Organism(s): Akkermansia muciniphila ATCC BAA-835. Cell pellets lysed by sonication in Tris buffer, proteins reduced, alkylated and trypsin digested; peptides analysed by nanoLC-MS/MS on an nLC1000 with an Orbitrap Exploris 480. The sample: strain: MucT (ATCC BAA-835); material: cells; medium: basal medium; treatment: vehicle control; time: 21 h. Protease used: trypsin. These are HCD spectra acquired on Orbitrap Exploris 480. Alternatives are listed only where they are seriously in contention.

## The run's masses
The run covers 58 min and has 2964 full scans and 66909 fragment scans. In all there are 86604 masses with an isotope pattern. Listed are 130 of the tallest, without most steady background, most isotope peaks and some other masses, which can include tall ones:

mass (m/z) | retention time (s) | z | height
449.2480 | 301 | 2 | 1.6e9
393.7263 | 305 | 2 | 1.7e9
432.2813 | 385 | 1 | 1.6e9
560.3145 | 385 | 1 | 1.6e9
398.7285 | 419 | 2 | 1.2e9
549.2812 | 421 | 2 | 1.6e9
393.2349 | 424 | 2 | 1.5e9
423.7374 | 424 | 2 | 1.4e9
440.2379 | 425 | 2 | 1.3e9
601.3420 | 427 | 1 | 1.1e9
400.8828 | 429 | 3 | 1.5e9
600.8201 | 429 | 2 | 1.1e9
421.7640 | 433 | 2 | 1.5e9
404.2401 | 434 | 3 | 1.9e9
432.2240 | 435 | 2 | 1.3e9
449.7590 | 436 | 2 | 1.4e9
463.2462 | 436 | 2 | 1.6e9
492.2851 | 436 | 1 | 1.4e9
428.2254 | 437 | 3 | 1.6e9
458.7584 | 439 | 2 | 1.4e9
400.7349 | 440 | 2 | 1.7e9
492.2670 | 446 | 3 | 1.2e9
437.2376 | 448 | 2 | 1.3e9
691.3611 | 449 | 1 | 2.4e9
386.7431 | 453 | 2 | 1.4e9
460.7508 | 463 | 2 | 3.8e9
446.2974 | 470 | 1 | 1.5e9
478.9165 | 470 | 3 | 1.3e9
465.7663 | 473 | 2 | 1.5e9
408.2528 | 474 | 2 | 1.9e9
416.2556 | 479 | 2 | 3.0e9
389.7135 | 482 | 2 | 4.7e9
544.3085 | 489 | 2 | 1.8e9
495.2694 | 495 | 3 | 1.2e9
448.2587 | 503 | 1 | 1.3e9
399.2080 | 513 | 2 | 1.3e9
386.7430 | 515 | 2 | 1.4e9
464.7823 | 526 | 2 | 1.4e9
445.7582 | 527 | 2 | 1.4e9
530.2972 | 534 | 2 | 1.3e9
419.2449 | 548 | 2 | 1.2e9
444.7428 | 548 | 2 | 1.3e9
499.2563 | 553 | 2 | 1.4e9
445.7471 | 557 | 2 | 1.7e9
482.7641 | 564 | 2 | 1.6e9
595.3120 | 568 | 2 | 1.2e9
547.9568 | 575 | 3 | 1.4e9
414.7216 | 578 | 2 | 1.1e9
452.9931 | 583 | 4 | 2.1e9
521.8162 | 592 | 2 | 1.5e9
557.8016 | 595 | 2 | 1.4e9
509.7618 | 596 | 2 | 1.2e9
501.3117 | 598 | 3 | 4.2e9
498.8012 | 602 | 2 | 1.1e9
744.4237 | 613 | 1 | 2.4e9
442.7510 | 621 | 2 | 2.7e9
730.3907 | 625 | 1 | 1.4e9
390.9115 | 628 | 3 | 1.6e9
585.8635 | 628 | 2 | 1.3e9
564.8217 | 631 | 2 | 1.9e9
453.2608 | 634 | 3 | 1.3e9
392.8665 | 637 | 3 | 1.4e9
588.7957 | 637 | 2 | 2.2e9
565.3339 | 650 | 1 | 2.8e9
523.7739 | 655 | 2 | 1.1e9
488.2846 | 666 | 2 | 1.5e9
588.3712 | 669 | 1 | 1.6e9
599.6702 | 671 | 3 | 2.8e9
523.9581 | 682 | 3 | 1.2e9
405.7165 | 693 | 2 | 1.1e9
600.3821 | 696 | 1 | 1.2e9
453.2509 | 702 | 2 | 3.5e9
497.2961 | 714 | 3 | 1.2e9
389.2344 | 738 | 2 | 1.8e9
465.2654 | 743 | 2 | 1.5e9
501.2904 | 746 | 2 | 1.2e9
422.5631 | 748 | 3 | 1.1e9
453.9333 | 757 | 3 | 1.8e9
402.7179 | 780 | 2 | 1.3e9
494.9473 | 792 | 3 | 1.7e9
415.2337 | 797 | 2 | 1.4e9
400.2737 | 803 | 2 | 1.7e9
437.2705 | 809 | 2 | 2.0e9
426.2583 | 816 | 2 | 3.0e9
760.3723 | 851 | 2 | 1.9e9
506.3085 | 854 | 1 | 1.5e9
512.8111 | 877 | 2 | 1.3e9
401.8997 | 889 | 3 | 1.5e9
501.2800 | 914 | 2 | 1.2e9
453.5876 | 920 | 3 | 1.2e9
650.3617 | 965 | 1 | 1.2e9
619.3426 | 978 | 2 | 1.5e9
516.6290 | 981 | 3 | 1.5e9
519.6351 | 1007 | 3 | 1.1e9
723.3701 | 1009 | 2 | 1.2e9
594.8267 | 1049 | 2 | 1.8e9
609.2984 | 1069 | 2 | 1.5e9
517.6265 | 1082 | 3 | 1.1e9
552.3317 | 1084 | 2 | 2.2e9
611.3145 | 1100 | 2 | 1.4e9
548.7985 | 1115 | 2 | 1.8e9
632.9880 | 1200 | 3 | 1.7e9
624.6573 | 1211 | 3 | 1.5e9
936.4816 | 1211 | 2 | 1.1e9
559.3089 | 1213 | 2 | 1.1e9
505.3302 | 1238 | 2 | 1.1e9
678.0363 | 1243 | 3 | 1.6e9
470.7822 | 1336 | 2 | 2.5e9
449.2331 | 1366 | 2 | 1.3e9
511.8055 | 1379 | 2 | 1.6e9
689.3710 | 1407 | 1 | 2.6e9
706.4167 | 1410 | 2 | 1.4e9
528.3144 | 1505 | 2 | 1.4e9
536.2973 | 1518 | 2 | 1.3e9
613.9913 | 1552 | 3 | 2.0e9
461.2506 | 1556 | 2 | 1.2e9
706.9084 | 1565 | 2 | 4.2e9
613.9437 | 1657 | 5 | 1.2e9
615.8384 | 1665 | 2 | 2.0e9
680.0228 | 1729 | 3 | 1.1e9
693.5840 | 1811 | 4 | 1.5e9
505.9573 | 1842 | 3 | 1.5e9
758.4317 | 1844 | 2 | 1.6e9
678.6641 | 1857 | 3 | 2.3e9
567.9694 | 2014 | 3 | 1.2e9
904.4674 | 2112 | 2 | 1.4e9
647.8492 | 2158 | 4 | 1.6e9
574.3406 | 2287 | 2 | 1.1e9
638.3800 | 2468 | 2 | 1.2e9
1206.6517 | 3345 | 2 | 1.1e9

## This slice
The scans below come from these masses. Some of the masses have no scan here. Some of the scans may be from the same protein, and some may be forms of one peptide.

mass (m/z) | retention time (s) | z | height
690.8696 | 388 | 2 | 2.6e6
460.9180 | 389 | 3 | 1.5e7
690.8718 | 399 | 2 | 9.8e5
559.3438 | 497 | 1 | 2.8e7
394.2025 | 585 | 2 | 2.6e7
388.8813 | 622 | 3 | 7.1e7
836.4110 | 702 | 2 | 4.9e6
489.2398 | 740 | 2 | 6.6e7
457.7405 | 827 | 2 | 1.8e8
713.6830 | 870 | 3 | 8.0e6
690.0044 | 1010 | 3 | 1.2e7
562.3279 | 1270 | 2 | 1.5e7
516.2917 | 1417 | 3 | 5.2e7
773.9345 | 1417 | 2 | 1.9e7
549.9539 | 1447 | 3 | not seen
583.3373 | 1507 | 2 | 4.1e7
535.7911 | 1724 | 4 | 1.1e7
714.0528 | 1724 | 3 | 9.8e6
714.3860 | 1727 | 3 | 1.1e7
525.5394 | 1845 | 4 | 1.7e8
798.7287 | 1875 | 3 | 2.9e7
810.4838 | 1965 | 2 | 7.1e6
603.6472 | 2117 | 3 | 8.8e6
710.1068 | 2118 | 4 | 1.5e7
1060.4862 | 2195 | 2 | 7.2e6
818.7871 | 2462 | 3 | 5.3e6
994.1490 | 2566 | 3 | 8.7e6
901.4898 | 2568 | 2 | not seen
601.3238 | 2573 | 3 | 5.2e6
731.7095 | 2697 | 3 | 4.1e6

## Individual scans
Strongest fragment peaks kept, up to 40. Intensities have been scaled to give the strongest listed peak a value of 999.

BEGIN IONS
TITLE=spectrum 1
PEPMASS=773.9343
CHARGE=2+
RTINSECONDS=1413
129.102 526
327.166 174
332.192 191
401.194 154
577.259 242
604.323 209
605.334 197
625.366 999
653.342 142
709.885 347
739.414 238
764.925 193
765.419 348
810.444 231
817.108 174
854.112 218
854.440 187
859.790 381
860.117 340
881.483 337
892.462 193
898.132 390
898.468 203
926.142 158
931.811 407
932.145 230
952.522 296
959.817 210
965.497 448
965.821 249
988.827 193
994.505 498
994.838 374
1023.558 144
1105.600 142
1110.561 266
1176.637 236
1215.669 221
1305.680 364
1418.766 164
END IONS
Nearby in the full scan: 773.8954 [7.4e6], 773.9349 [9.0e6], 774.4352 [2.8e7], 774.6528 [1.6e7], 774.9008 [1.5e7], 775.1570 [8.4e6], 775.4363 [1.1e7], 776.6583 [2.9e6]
Assigned peaks: 332.192 = y3 +GQK; 1105.600 = y9; 1176.637 = y10 +A; 1305.680 = y11 +E; 653.342 = y11 2+; 1418.766 = y12 +L; 709.885 = y12 2+; 1215.669 = b10; 129.102 = y1-H2O; 764.925 = p-H2O 2+; 765.419 = p-NH3 2+
Top candidate: KLEAEFIRLDGQK [0.90]

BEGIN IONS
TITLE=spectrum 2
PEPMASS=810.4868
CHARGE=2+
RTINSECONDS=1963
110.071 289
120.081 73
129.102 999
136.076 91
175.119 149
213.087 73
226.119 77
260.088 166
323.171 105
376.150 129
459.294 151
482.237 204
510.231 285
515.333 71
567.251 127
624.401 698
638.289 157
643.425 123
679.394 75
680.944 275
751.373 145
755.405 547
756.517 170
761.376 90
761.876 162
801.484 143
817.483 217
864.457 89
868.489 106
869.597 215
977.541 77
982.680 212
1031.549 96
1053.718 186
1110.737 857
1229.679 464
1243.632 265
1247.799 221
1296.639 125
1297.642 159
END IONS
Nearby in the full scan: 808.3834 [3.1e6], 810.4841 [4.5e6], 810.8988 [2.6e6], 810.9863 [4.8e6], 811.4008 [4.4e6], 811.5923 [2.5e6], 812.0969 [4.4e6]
Assigned peaks: 175.119 = y1 +R; 515.333 = y4 +NLL; 643.425 = y5 +K; 756.517 = y6 +L; 869.597 = y7 +L; 982.680 = y8 +L; 1053.718 = y9 +A; 1110.737 = y10 +G; 1247.799 = y11 +H; 624.401 = y11 2+; 680.944 = y12 2+ +I; 260.088 = b3 +SGD; 510.231 = b5 +IH; 567.251 = b6 +G; 638.289 = b7 +A; 751.373 = b8 +L; 864.457 = b9 +L; 977.541 = b10 +L; 482.237 = a5; 801.484 = p-H2O 2+; 110.071 = immonium H
Top candidate: SGDIHGALLLKNLLR [0.99]
Probable co-eluting peptide: EFTPDYLPESPIGR (2+, m/z 810.90): 755.405 = y7; 868.489 = y8; 1031.549 = y9; 1243.632 = y11

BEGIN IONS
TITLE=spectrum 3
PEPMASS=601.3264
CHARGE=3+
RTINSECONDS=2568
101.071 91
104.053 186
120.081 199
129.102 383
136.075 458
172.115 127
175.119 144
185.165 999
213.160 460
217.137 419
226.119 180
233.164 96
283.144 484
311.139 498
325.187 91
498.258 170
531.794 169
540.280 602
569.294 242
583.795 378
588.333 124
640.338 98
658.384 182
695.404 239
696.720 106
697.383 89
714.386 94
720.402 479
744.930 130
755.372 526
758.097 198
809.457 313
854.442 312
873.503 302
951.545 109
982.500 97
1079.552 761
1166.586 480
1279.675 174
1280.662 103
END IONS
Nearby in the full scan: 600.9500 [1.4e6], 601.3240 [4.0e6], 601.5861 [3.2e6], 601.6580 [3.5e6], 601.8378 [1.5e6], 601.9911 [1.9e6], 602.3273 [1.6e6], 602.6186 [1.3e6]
Assigned peaks: 175.119 = y1 +R; 498.258 = y3 +WH; 569.294 = y4 +A; 755.372 = y5 +W; 854.442 = y6 +V; 982.500 = y7 +Q; 1079.552 = y8 +P; 540.280 = y8 2+; 1166.586 = y9 +S; 583.795 = y9 2+; 1279.675 = y10 +I; 640.338 = y10 2+; 213.160 = b2 +IV; 185.165 = a2; 226.119 = internal PQ; 283.144 = internal YF-CO; 311.139 = internal YF; 325.187 = internal PQV; 101.071 = immonium Q; 120.081 = immonium F; 136.075 = immonium Y
Top candidate: IVYFISPQVWAWHR [0.99]

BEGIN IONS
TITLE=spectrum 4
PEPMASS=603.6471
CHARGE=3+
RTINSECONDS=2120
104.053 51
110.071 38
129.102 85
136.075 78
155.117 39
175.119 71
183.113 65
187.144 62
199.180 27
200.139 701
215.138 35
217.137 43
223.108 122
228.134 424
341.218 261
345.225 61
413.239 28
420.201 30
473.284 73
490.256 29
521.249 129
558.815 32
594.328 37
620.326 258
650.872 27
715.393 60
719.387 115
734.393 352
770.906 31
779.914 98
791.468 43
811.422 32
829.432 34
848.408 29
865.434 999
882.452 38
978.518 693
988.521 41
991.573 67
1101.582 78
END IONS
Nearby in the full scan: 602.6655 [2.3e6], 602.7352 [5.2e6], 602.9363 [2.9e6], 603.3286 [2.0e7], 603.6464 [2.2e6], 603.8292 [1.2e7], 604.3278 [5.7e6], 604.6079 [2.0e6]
Assigned peaks: 175.119 = y1 +R; 988.521 = y7; 558.815 = y8 2+ +K; 594.328 = y9 2+ +A; 650.872 = y10 2+ +L; 715.393 = y11 2+ +E; 779.914 = y12 2+ +E; 770.906 = y12-H2O 2+; 223.108 = a2; 136.075 = immonium Y
Top candidate: SYEELAKEIEQKWR [0.90]; alternatively IGIEITDSPYVVTNMR via the M+1 peak [0.05]
Probable co-eluting peptide: NLIMNFQGLR (2+, m/z 603.33): 228.134 = b2; 341.218 = b3; 345.225 = y3; 473.284 = y4; 734.393 = y6; 865.434 = y7; 978.518 = y8

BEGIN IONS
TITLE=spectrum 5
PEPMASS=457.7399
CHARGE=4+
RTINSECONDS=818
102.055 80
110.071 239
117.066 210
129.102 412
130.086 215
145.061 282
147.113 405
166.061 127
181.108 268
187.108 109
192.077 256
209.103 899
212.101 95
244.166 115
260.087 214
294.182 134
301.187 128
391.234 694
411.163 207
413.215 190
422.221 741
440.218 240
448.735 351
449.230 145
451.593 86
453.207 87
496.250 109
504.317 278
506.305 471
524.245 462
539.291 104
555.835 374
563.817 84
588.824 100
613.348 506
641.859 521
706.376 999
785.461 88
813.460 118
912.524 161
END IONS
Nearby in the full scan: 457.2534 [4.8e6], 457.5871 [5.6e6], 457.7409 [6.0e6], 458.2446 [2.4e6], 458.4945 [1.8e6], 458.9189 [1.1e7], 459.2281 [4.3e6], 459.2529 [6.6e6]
Assigned peaks: -
Top candidate: no reliable match

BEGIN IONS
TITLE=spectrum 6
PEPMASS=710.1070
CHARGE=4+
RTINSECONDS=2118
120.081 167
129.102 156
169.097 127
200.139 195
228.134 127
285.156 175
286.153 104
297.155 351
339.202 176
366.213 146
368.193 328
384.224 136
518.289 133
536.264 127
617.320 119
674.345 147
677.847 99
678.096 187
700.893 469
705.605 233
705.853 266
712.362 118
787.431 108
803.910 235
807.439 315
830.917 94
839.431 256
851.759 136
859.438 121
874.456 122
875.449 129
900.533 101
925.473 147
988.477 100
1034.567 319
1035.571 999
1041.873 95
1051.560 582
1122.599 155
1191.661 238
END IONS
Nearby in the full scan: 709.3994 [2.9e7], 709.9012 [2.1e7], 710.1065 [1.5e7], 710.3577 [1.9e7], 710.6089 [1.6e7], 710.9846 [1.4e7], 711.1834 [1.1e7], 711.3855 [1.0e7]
Assigned peaks: 803.910 = y14 2+; 839.431 = y15 2+ +A; 925.473 = y17 2+ +TA; 617.320 = y17 3+; 677.847 = y24 4+; 286.153 = b2 +ER; 712.362 = b6; 859.438 = b7 +F; 988.477 = b8 +E; 830.917 = y15-NH3 2+; 536.264 = b9-H2O 2+; 705.605 = p-H2O 4+; 705.853 = p-NH3 4+; 120.081 = immonium F; 678.096 = y24 4+ iso1
Top candidate: ERPELSFETAASTEALAERMRGMVR [0.90]

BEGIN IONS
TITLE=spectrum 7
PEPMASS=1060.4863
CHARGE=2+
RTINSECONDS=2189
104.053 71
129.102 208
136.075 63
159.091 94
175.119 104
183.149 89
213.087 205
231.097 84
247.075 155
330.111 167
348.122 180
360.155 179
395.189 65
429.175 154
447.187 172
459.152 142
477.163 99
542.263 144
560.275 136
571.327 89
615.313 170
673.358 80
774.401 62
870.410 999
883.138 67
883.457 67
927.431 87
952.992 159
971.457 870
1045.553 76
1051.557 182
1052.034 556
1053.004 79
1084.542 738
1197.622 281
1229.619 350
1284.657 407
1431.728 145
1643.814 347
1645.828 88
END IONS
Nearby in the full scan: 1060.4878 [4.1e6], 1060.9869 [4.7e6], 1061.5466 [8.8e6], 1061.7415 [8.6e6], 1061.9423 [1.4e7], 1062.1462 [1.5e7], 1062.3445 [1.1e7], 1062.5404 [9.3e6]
Assigned peaks: 175.119 = y1 +R; 870.410 = y7; 971.457 = y8 +T; 1084.542 = y9 +I; 1197.622 = y10 +I; 1284.657 = y11 +S; 1431.728 = y12 +F; 1643.814 = y14 +PD; 247.075 = b2 +MD; 348.122 = b3 +T; 477.163 = b4 +E; 330.111 = b3-H2O; 459.152 = b4-H2O; 213.087 = internal PD; 231.097 = internal TE; 360.155 = internal PDF; 447.187 = internal PDFS; 560.275 = internal PDFSI; 673.358 = internal PDFSII; 104.053 = immonium M; 136.075 = immonium Y
Top candidate: MDTEPDFSIITPSYNYAR [0.99]

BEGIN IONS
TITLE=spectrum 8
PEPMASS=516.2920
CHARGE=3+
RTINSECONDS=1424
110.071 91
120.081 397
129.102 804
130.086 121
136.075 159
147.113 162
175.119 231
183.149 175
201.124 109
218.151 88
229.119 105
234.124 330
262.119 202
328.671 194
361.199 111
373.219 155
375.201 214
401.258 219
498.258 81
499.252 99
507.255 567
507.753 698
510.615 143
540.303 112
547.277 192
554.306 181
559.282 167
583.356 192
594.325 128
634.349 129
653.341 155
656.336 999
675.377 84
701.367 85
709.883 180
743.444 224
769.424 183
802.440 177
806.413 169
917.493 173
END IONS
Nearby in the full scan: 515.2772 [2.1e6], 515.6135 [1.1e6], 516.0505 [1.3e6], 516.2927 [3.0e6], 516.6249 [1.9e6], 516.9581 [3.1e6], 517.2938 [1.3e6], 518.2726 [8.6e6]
Assigned peaks: 147.113 = y1 +K; 653.341 = y11 2+; 709.883 = y12 2+ +L; 129.102 = y1-H2O; 130.086 = y1-NH3; 701.367 = y12-NH3 2+; 510.615 = p-NH3 3+; 120.081 = immonium F
Top candidate: KLEAEFIRLDGQK [0.90]

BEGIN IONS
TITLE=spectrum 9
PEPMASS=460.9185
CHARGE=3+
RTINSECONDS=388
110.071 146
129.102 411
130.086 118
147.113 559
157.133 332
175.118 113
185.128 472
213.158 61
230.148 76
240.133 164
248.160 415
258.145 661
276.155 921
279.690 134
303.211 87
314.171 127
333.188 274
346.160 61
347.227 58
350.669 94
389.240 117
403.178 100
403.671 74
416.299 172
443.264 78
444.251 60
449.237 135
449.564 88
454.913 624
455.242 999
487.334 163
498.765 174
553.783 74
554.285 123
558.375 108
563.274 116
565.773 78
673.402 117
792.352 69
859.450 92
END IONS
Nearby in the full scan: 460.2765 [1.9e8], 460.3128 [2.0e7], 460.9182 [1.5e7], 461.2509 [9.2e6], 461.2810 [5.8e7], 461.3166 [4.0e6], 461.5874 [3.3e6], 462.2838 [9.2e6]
Assigned peaks: 175.118 = y1 +R; 303.211 = y2 +K; 416.299 = y3 +I; 487.334 = y4 +A; 558.375 = y5 +A; 279.690 = y5 2+; 673.402 = y6 +D; 859.450 = y8 +GE; 498.765 = y9 2+ +H; 553.783 = y10-H2O 2+; 554.285 = y10-NH3 2+; 240.133 = b2-NH3; 346.160 = b6-NH3 2+; 403.178 = b7-H2O 2+; 403.671 = b7-NH3 2+; 454.913 = p-H2O 3+; 455.242 = p-NH3 3+; 110.071 = immonium H
Top candidate: QKQHGEDAAIKR [0.99]

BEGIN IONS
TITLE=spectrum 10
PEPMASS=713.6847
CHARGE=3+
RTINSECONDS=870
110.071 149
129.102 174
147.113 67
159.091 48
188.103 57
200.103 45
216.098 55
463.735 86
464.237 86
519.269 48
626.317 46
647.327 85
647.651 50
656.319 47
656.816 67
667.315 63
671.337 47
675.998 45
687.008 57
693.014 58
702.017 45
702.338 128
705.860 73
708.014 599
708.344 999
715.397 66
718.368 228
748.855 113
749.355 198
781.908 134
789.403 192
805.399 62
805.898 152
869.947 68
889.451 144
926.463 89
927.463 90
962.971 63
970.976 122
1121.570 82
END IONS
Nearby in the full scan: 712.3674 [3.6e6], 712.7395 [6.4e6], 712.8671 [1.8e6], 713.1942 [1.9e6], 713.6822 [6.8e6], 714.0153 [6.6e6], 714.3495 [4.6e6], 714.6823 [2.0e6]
Assigned peaks: 519.269 = y4; 647.327 = y5 +Q; 718.368 = y6 +A; 789.403 = y7 +A; 926.463 = y8 +H; 463.735 = y8 2+; 656.319 = y13 2+; 748.855 = y15 2+ +GQ; 805.399 = y16 2+ +L; 200.103 = b2 +QA; 626.317 = b6-NH3; 667.315 = b14-NH3 2+; 702.338 = b15-H2O 2+; 708.014 = p-NH3 3+; 110.071 = immonium H; 464.237 = y8 2+ iso1; 656.816 = y13 2+ iso1; 708.344 = p-NH3 3+ iso1; 749.355 = y15 2+ iso1; 927.463 = y8 iso1
Top candidate: QASDKLGQGGAAEHAAQAVC[Propionamide]R [0.35]

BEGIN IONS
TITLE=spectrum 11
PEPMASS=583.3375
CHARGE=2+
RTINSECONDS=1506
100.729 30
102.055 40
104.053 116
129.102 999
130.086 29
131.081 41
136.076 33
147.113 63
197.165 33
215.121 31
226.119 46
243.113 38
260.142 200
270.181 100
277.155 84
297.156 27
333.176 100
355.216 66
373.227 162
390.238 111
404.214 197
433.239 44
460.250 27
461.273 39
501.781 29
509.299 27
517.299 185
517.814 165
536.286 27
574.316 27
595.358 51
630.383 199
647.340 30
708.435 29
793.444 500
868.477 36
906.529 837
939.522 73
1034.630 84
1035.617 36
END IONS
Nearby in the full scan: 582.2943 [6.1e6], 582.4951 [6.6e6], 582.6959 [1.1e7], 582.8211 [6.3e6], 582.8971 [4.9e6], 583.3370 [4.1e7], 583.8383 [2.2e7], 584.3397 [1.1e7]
Assigned peaks: 147.113 = y1 +K; 333.176 = y3 +GE; 404.214 = y4 +A; 517.299 = y5 +I; 630.383 = y6 +I; 793.444 = y7 +Y; 906.529 = y8 +L; 1034.630 = y9 +K; 517.814 = y9 2+; 260.142 = b2 +MK; 373.227 = b3 +L; 536.286 = b4 +Y; 129.102 = y1-H2O; 130.086 = y1-NH3; 509.299 = y9-NH3 2+; 243.113 = b2-NH3; 355.216 = b3-H2O; 277.155 = internal LY; 390.238 = internal LYI; 461.273 = internal YIIA; 102.055 = immonium E; 104.053 = immonium M; 136.076 = immonium Y
Top candidate: MKLYIIAGEK [0.99]

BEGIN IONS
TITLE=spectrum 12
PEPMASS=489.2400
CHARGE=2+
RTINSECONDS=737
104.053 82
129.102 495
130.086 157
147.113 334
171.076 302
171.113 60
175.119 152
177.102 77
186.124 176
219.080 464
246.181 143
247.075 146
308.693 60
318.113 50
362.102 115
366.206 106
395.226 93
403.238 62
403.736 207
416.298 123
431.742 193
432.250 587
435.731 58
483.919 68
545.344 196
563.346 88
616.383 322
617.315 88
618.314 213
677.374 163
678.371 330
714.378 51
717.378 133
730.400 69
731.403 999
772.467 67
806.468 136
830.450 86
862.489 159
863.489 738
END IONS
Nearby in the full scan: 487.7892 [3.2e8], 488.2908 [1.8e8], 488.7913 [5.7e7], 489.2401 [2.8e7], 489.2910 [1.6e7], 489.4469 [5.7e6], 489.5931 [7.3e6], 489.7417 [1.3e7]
Assigned peaks: 175.119 = y1 +R; 416.298 = y3 +LK; 545.344 = y4 +E; 616.383 = y5 +A; 308.693 = y5 2+; 731.403 = y6 +D; 366.206 = y6 2+; 247.075 = b2 +DM; 362.102 = b3 +D; 714.378 = y6-NH3; 219.080 = a2; 318.113 = internal MDA; 104.053 = immonium M
Top candidate: DMDAELKR [0.99]

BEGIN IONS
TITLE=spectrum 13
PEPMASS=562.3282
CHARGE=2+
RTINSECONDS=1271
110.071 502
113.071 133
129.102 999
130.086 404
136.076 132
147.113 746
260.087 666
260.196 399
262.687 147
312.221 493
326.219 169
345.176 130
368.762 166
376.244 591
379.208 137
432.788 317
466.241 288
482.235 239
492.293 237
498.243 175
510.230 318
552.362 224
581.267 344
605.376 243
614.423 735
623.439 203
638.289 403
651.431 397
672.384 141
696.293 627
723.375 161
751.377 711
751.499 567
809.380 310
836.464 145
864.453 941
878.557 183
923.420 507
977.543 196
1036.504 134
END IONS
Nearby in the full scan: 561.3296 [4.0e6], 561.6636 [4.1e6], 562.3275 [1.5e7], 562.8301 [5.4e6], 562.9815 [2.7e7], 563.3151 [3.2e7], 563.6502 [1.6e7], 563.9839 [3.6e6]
Relative to scan 2, the neutral mass is about 496.32 Da lighter. Shared peaks include that scan's b3, b5, b7, b8, b9 and b10. Moved by the same mass, divided by the ion's charge: that scan's y5 to 147.113 (y1 here), y6 to 260.196 (y2 here), y10 to 614.423 (y6 here), y11 2+ to 376.244 (y7 2+ here), y12 2+ to 432.788 (y8 2+ here).
Assigned peaks: 147.113 = y1 +K; 260.196 = y2 +L; 614.423 = y6; 376.244 = y7 2+ +H; 432.788 = y8 2+ +I; 260.087 = b3 +SGD; 510.230 = b5 +IH; 638.289 = b7 +GA; 751.377 = b8 +L; 864.453 = b9 +L; 977.543 = b10 +L; 129.102 = y1-H2O; 130.086 = y1-NH3; 482.235 = a5; 723.375 = a8; 836.464 = a9; 379.208 = internal IHGA; 110.071 = immonium H
Top candidate: SGDIHGALLLK [0.99]
Probable co-eluting peptide: RKPVAVINIDDAYGR (3+, m/z 562.98): 466.241 = y4; 552.362 = b5; 581.267 = y5; 651.431 = b6; 696.293 = y6; 809.380 = y7; 878.557 = b8; 923.420 = y8; 1036.504 = y9

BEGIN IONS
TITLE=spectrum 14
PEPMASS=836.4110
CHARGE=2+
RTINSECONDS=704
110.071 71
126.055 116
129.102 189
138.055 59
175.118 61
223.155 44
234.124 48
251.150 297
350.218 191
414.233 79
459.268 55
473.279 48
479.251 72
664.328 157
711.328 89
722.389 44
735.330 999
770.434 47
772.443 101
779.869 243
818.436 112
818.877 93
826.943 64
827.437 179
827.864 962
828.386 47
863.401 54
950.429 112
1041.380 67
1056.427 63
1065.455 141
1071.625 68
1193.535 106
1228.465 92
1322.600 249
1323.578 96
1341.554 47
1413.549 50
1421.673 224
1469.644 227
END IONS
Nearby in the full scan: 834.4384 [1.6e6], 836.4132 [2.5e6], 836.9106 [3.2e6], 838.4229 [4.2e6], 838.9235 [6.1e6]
Assigned peaks: 175.118 = y1 +R; 459.268 = y4 +GIN; 863.401 = y8; 950.429 = y9 +S; 1065.455 = y10 +D; 1193.535 = y11 +K; 1322.600 = y12 +E; 1421.673 = y13 +V; 711.328 = y13 2+; 779.869 = y14 2+ +H; 251.150 = b2 +LH; 350.218 = b3 +V; 722.389 = b6 +EKD; 223.155 = a2; 110.071 = immonium H
Top candidate: LHVEKDSGMSEGINR [0.99]

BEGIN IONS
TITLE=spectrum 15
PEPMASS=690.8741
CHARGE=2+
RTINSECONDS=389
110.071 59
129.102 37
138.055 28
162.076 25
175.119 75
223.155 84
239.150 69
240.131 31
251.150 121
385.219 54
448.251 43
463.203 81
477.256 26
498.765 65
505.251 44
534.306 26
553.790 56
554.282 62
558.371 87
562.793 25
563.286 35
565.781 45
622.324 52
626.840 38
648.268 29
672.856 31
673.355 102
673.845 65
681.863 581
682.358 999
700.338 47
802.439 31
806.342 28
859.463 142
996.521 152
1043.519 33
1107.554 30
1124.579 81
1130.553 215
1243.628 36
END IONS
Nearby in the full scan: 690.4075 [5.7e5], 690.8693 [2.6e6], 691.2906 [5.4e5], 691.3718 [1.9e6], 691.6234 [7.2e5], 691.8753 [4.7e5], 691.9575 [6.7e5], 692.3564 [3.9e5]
The same neutral mass as scan 9, in a different charge state and at about the same time. Recurring here: that scan's y1, y5, y8 and y9 2+.
Assigned peaks: 175.119 = y1 +R; 558.371 = y5; 802.439 = y7 +ED; 859.463 = y8 +G; 996.521 = y9 +H; 498.765 = y9 2+; 1124.579 = y10 +Q; 562.793 = y10 2+; 626.840 = y11 2+ +K; 385.219 = b3 +QKQ; 1107.554 = y10-NH3; 553.790 = y10-H2O 2+; 554.282 = y10-NH3 2+; 239.150 = b2-H2O; 240.131 = b2-NH3; 505.251 = b4-NH3; 806.342 = b7-NH3; 681.863 = p-H2O 2+; 682.358 = p-NH3 2+; 110.071 = immonium H
Top candidate: QKQHGEDAAIKR [0.99]

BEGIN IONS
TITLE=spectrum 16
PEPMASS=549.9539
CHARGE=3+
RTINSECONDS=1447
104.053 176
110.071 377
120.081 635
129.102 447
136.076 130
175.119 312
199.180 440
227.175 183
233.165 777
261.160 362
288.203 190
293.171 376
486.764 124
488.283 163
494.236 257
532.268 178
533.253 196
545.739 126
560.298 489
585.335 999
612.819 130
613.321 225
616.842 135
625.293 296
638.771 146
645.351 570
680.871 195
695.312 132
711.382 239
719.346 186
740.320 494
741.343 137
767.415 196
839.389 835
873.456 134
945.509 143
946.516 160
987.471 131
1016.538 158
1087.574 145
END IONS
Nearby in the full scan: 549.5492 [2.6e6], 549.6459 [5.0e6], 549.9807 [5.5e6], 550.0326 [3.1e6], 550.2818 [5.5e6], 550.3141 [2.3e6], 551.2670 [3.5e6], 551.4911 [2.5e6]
Assigned peaks: 175.119 = y1 +R; 486.764 = y9 2+; 560.298 = y10 2+ +F; 616.842 = y11 2+ +I; 645.351 = y12 2+ +G; 680.871 = y13 2+ +A; 120.081 = immonium F
Top candidate: EGTAGIFLGTTRPGDR [0.90]
Probable co-eluting peptide: LLPVHASSASVPAELR (3+, m/z 549.65): 227.175 = b2; 288.203 = y2; 488.283 = y4; 585.335 = y5; 1016.538 = y10; 1087.574 = y11

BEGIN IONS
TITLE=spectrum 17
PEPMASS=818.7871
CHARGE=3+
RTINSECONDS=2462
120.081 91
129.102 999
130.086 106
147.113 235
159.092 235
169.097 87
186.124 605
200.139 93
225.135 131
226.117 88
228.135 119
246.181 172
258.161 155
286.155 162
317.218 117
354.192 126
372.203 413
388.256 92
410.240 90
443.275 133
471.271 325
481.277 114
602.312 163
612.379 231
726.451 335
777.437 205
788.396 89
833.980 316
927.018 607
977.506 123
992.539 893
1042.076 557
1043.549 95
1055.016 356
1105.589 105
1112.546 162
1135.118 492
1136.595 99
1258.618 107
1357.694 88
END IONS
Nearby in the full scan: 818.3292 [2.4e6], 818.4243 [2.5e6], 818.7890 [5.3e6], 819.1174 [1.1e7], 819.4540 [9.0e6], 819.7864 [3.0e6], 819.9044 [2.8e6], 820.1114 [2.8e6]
Assigned peaks: 147.113 = y1 +K; 246.181 = y2 +V; 317.218 = y3 +A; 388.256 = y4 +A; 726.451 = y8; 612.379 = y12 2+; 777.437 = y15 2+ +NTD; 833.980 = y16 2+ +L; 927.018 = y17 2+ +W; 992.539 = y18 2+ +M; 1042.076 = y19 2+ +V; 1135.118 = y20 2+ +W; 186.124 = b2 +GK; 372.203 = b3 +W; 471.271 = b4 +V; 602.312 = b5 +M; 788.396 = b6 +W; 977.506 = b17 2+; 129.102 = y1-H2O; 130.086 = y1-NH3; 169.097 = b2-NH3; 354.192 = b3-H2O; 443.275 = a4; 200.139 = internal LN-CO; 226.117 = internal PGA; 228.135 = internal LN; 258.161 = internal WV-CO; 286.155 = internal WV; 410.240 = internal PGALA; 481.277 = internal PGALAA; 159.092 = immonium W
Top candidate: GKWVMWLNTDDRLLPGALAAVK [0.99]

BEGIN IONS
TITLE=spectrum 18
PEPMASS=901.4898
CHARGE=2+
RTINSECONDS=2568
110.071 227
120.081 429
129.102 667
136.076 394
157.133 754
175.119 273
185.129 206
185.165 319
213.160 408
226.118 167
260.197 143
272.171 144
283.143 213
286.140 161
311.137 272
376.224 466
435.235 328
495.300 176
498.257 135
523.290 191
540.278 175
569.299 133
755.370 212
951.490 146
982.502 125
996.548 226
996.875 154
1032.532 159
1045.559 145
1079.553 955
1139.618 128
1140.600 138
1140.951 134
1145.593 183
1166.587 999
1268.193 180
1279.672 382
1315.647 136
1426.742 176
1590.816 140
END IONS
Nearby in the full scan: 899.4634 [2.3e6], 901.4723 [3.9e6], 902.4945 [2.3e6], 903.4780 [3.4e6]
The same neutral mass as scan 3, at another charge and at about the same time. Shared peaks include that scan's y3, y4, y5, y7, y8, y8 2+, y9 and y10.
Assigned peaks: 175.119 = y1 +R; 498.257 = y3 +WH; 569.299 = y4 +A; 755.370 = y5 +W; 982.502 = y7 +QV; 1079.553 = y8 +P; 540.278 = y8 2+; 1166.587 = y9 +S; 1279.672 = y10 +I; 1426.742 = y11 +F; 213.160 = b2 +IV; 376.224 = b3 +Y; 523.290 = b4 +F; 185.165 = a2; 495.300 = a4; 226.118 = internal PQ; 283.143 = internal YF-CO; 311.137 = internal YF; 110.071 = immonium H; 120.081 = immonium F; 136.076 = immonium Y
Top candidate: IVYFISPQVWAWHR [0.90]

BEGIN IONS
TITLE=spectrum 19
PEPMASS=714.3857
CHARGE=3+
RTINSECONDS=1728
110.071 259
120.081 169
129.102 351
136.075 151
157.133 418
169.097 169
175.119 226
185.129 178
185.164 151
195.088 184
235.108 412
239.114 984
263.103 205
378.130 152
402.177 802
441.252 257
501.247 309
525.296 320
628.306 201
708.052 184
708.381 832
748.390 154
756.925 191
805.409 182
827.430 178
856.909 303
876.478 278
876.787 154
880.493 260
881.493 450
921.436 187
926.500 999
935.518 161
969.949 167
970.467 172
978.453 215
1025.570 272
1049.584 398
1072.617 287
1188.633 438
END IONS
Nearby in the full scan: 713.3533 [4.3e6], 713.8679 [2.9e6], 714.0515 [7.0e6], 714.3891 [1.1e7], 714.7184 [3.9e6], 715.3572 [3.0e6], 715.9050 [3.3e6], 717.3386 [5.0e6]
Assigned peaks: 175.119 = y1 +R; 1072.617 = y9; 756.925 = y12 2+ +RHF; 628.306 = b5; 827.430 = b13 2+; 926.500 = b15 2+ +VV; 708.052 = p-H2O 3+; 708.381 = p-NH3 3+; 110.071 = immonium H; 120.081 = immonium F
Top candidate: NREIDRHFPVFIEVVNR via the M+1 peak [0.85]

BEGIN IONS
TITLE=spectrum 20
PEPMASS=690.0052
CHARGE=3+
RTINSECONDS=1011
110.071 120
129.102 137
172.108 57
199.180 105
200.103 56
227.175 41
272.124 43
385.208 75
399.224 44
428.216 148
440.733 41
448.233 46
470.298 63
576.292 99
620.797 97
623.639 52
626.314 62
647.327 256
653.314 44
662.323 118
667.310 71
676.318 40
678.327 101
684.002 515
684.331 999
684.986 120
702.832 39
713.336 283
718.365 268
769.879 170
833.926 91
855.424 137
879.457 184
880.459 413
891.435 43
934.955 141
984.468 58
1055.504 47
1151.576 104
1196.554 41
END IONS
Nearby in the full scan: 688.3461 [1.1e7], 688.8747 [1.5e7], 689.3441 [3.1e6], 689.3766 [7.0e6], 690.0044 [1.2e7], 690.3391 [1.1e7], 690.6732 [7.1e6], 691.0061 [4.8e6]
Assigned peaks: 448.233 = y4; 576.292 = y5 +Q; 647.327 = y6 +A; 718.365 = y7 +A; 855.424 = y8 +H; 428.216 = y8 2+; 984.468 = y9 +E; 1055.504 = y10 +A; 620.797 = y13 2+ +GGA; 713.336 = y15 2+ +GQ; 769.879 = y16 2+ +L; 833.926 = y17 2+ +K; 891.435 = y18 2+ +D; 934.955 = y19 2+ +S; 623.639 = y19 3+; 200.103 = b2 +QA; 676.318 = y14-NH3 2+; 626.314 = b6-NH3; 1196.554 = b13-NH3; 667.310 = b14-NH3 2+; 702.832 = b15-NH3 2+; 172.108 = a2; 684.002 = p-H2O 3+; 684.331 = p-NH3 3+; 272.124 = internal AAE; 110.071 = immonium H
Top candidate: QASDKLGQGGAAEHAAQAVCR [0.99]

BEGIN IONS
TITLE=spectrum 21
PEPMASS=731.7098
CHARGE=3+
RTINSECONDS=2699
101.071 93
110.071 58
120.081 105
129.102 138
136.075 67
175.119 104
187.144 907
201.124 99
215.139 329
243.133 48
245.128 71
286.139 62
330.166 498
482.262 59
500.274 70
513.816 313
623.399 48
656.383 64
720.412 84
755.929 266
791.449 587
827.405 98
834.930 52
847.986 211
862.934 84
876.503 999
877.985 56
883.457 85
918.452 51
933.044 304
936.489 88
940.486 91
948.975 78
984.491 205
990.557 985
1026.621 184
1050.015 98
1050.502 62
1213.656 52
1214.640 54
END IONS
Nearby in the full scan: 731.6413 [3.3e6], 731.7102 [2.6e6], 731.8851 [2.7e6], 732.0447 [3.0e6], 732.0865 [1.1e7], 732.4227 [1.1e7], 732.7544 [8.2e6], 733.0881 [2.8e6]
Assigned peaks: 175.119 = y1 +R; 1213.656 = y10; 243.133 = b2 +EL; 936.489 = b16-H2O 2+; 215.139 = a2; 101.071 = immonium Q; 120.081 = immonium F
Top candidate: ELVQFDFTPDKVIDEIER [0.60]

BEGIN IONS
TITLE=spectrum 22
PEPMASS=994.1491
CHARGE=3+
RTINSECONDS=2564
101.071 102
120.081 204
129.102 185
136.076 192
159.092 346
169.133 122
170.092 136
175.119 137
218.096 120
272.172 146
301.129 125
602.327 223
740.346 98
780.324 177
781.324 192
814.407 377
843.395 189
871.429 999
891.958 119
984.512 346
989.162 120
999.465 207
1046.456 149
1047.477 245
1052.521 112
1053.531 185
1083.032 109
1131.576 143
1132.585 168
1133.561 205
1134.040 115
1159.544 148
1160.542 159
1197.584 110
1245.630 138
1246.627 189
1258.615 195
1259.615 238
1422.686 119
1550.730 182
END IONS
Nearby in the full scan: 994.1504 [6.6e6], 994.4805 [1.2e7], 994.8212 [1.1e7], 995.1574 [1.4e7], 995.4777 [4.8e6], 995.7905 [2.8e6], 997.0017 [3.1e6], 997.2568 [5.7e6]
Assigned peaks: 175.119 = y1 +R; 602.327 = y5; 814.407 = y7 +PD; 871.429 = y8 +G; 984.512 = y9 +I; 1131.576 = y10 +F; 1245.630 = y11 +N; 1046.456 = b10; 1159.544 = b11 +I; 1258.615 = b12 +V; 1052.521 = y19-NH3 2+; 301.129 = internal WN; 101.071 = immonium Q; 120.081 = immonium F; 136.076 = immonium Y; 159.092 = immonium W; 1132.585 = y10 iso1; 1160.542 = b11 iso1; 1246.627 = y11 iso1; 1259.615 = b12 iso1
Top candidate: AFADSRPDADIVYGAWNFIGPDGEIQR [0.90]

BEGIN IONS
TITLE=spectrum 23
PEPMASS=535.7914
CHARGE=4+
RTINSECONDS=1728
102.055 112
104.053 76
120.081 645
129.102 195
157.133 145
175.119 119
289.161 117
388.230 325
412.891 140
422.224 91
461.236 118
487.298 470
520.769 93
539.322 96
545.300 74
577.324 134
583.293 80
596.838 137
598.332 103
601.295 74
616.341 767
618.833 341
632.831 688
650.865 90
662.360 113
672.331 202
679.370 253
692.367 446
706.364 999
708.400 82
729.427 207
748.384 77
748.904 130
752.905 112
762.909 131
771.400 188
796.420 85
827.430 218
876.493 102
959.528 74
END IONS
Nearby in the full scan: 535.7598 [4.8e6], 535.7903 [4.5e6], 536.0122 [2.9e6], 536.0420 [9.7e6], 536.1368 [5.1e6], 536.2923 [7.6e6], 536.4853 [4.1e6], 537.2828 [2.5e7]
Assigned peaks: 175.119 = y1 +R; 289.161 = y2 +N; 388.230 = y3 +V; 487.298 = y4 +V; 616.341 = y5 +E; 729.427 = y6 +I; 876.493 = y7 +F; 461.236 = b7 2+; 583.293 = b9 2+ +FP; 632.831 = b10 2+ +V; 422.224 = b10 3+; 706.364 = b11 2+ +F; 762.909 = b12 2+ +I; 827.430 = b13 2+ +E; 598.332 = y5-H2O; 102.055 = immonium E; 120.081 = immonium F
Top candidate: NREIDRHFPVFIEVVNR [0.99]

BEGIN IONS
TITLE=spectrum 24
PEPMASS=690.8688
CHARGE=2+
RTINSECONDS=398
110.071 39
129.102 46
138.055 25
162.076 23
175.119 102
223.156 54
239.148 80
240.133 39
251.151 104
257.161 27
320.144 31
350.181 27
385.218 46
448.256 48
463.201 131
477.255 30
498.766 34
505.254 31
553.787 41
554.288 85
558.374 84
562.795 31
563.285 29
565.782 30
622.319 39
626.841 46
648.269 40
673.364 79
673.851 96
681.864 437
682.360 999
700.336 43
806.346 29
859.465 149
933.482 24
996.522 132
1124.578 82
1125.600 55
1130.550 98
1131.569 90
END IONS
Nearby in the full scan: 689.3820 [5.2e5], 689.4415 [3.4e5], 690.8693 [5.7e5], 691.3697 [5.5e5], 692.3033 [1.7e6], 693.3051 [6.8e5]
Same precursor as scan 15 and at about the same time. Recurring here: that scan's y1, y5, y8, y9, y9 2+, y10, y10 2+ and y11 2+.
Assigned peaks: 175.119 = y1 +R; 558.374 = y5; 859.465 = y8 +GED; 996.522 = y9 +H; 498.766 = y9 2+; 1124.578 = y10 +Q; 562.795 = y10 2+; 626.841 = y11 2+ +K; 257.161 = b2 +QK; 385.218 = b3 +Q; 553.787 = y10-H2O 2+; 554.288 = y10-NH3 2+; 239.148 = b2-H2O; 240.133 = b2-NH3; 505.254 = b4-NH3; 806.346 = b7-NH3; 681.864 = p-H2O 2+; 682.360 = p-NH3 2+; 110.071 = immonium H
Top candidate: QKQHGEDAAIKR [0.99]

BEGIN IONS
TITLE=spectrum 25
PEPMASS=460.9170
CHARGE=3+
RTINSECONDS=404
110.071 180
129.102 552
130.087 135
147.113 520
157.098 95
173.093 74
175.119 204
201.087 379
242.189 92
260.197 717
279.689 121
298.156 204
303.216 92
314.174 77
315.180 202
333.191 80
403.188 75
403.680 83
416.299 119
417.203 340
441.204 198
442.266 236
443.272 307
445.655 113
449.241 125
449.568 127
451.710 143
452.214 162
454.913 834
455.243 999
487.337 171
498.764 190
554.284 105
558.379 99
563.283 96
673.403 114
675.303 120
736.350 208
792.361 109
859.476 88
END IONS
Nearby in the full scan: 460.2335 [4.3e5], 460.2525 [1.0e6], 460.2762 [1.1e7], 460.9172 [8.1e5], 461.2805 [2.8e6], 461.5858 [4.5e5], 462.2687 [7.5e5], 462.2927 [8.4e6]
The same neutral mass as scan 15, in a different charge state and at about the same time. Shared peaks include scan 15's y1, y5, y8 and y9 2+.
Assigned peaks: 175.119 = y1 +R; 303.216 = y2 +K; 416.299 = y3 +I; 487.337 = y4 +A; 558.379 = y5 +A; 279.689 = y5 2+; 673.403 = y6 +D; 859.476 = y8 +GE; 498.764 = y9 2+ +H; 554.284 = y10-NH3 2+; 403.188 = b7-H2O 2+; 403.680 = b7-NH3 2+; 454.913 = p-H2O 3+; 455.243 = p-NH3 3+; 110.071 = immonium H
Top candidate: QKQHGEDAAIKR [0.99]

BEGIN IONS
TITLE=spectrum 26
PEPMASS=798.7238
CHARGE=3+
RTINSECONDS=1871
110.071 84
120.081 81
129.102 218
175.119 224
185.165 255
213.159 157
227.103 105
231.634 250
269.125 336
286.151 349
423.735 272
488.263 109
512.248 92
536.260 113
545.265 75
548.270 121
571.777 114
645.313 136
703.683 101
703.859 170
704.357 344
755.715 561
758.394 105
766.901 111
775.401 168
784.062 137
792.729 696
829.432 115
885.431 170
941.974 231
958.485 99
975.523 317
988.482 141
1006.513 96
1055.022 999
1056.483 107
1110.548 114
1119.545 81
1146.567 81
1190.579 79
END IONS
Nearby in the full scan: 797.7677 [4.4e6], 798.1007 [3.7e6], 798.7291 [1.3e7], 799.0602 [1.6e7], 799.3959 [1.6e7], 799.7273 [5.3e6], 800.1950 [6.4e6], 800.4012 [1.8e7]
Against scan 6, this peptide measures about 443.25 Da lighter. Shared peaks include that scan's b2 and b8. Shifted by that mass, divided by the ion's charge: scan 6's y17 2+ to 703.859 (y13 2+ here).
Assigned peaks: 175.119 = y1 +R; 231.634 = y3 2+ +RM; 423.735 = y7 2+; 975.523 = y8 +E; 488.263 = y8 2+; 703.859 = y13 2+; 885.431 = y16 2+ +SFE; 941.974 = y17 2+ +L; 1055.022 = y19 2+ +PE; 703.683 = y19 3+; 755.715 = y20 3+ +R; 286.151 = b2 +ER; 512.248 = b4 +PE; 988.482 = b8; 545.265 = b9 2+ +T; 1110.548 = b20 2+; 645.313 = y5-NH3; 758.394 = y6-NH3; 829.432 = y7-NH3; 958.485 = y8-NH3; 1146.567 = y10-NH3; 269.125 = b2-NH3; 536.260 = b9-H2O 2+; 571.777 = b10-H2O 2+; 792.729 = p-H2O 3+; 227.103 = internal PE; 120.081 = immonium F
Top candidate: ERPELSFETAASTEALAERMR [0.90]

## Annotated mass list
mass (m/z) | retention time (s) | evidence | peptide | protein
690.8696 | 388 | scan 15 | QKQHGEDAAIKR | Glycosyl transferase family 2 (B2ULL4)
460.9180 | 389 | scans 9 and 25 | QKQHGEDAAIKR | Glycosyl transferase family 2 (B2ULL4)
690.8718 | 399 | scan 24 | QKQHGEDAAIKR | Glycosyl transferase family 2 (B2ULL4)
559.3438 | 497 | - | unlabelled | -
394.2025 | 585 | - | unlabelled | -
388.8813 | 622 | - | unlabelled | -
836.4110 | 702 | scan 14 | LHVEKDSGMSEGINR | Glycosyl transferase family 2 (B2ULL4)
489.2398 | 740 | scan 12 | DMDAELKR | Glycosyl transferase family 2 (B2ULL4)
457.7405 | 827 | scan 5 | unlabelled | -
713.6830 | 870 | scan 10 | QASDKLGQGGAAEHAAQAVC[Propionamide]R (only a guess) | Lipid-A-disaccharide synthase (A0AAX0WHF8), if the peptide is right
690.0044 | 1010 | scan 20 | QASDKLGQGGAAEHAAQAVCR | Lipid-A-disaccharide synthase (A0AAX0WHF8)
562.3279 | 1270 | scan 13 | SGDIHGALLLK | Lipid-A-disaccharide synthase (A0AAX0WHF8)
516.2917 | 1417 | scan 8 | KLEAEFIRLDGQK | SLA1 homology domain-containing protein (B2UKX2)
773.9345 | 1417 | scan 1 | KLEAEFIRLDGQK | SLA1 homology domain-containing protein (B2UKX2)
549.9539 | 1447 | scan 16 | EGTAGIFLGTTRPGDR | SLA1 homology domain-containing protein (B2UKX2)
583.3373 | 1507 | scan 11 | MKLYIIAGEK | Lipid-A-disaccharide synthase (A0AAX0WHF8)
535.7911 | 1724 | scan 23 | NREIDRHFPVFIEVVNR | Lipid-A-disaccharide synthase (A0AAX0WHF8)
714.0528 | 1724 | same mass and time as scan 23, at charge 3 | NREIDRHFPVFIEVVNR | Lipid-A-disaccharide synthase (A0AAX0WHF8)
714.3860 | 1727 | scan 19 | NREIDRHFPVFIEVVNR via the M+1 peak | Lipid-A-disaccharide synthase (A0AAX0WHF8)
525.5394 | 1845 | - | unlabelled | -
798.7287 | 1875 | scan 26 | ERPELSFETAASTEALAERMR | Lipid-A-disaccharide synthase (A0AAX0WHF8)
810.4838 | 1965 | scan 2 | SGDIHGALLLKNLLR | Lipid-A-disaccharide synthase (A0AAX0WHF8)
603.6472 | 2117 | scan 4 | SYEELAKEIEQKWR | SLA1 homology domain-containing protein (B2UKX2)
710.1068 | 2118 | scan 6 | ERPELSFETAASTEALAERMRGMVR | Lipid-A-disaccharide synthase (A0AAX0WHF8)
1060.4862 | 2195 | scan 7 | MDTEPDFSIITPSYNYAR | Glycosyl transferase family 2 (B2ULL4)
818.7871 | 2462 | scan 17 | GKWVMWLNTDDRLLPGALAAVK | Glycosyl transferase family 2 (B2ULL4)
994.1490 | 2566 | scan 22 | AFADSRPDADIVYGAWNFIGPDGEIQR | Glycosyl transferase family 2 (B2ULL4)
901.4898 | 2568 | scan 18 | IVYFISPQVWAWHR | Lipid-A-disaccharide synthase (A0AAX0WHF8)
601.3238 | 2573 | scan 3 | IVYFISPQVWAWHR | Lipid-A-disaccharide synthase (A0AAX0WHF8)
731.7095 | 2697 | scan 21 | ELVQFDFTPDKVIDEIER (uncertain) | Lipid-A-disaccharide synthase (A0AAX0WHF8), if the peptide is right

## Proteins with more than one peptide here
- Scans 1, 4, 8 and 16: 3 peptides of SLA1 homology domain-containing protein (Amuc_1423, B2UKX2). These scans cover residues 44-56, 194-209 and 378-391 of its 403 residues.
- Scans 2, 3, 6, 11, 13, 18, 19, 20, 23 and 26: 8 peptides of Lipid-A-disaccharide synthase (CXT95_09310, A0AAX0WHF8). These scans cover residues 5-29, 117-130, 194-210, 214-238 and 352-372 of its 376 residues. Scans 10 and 21 may belong here too.
- Scans 7, 9, 12, 14, 15, 17, 22, 24 and 25: 6 peptides of Glycosyl transferase family 2 (Amuc_1581, B2ULL4). These scans cover residues 1-18, 60-74, 81-129 and 216-235 of its 273 residues.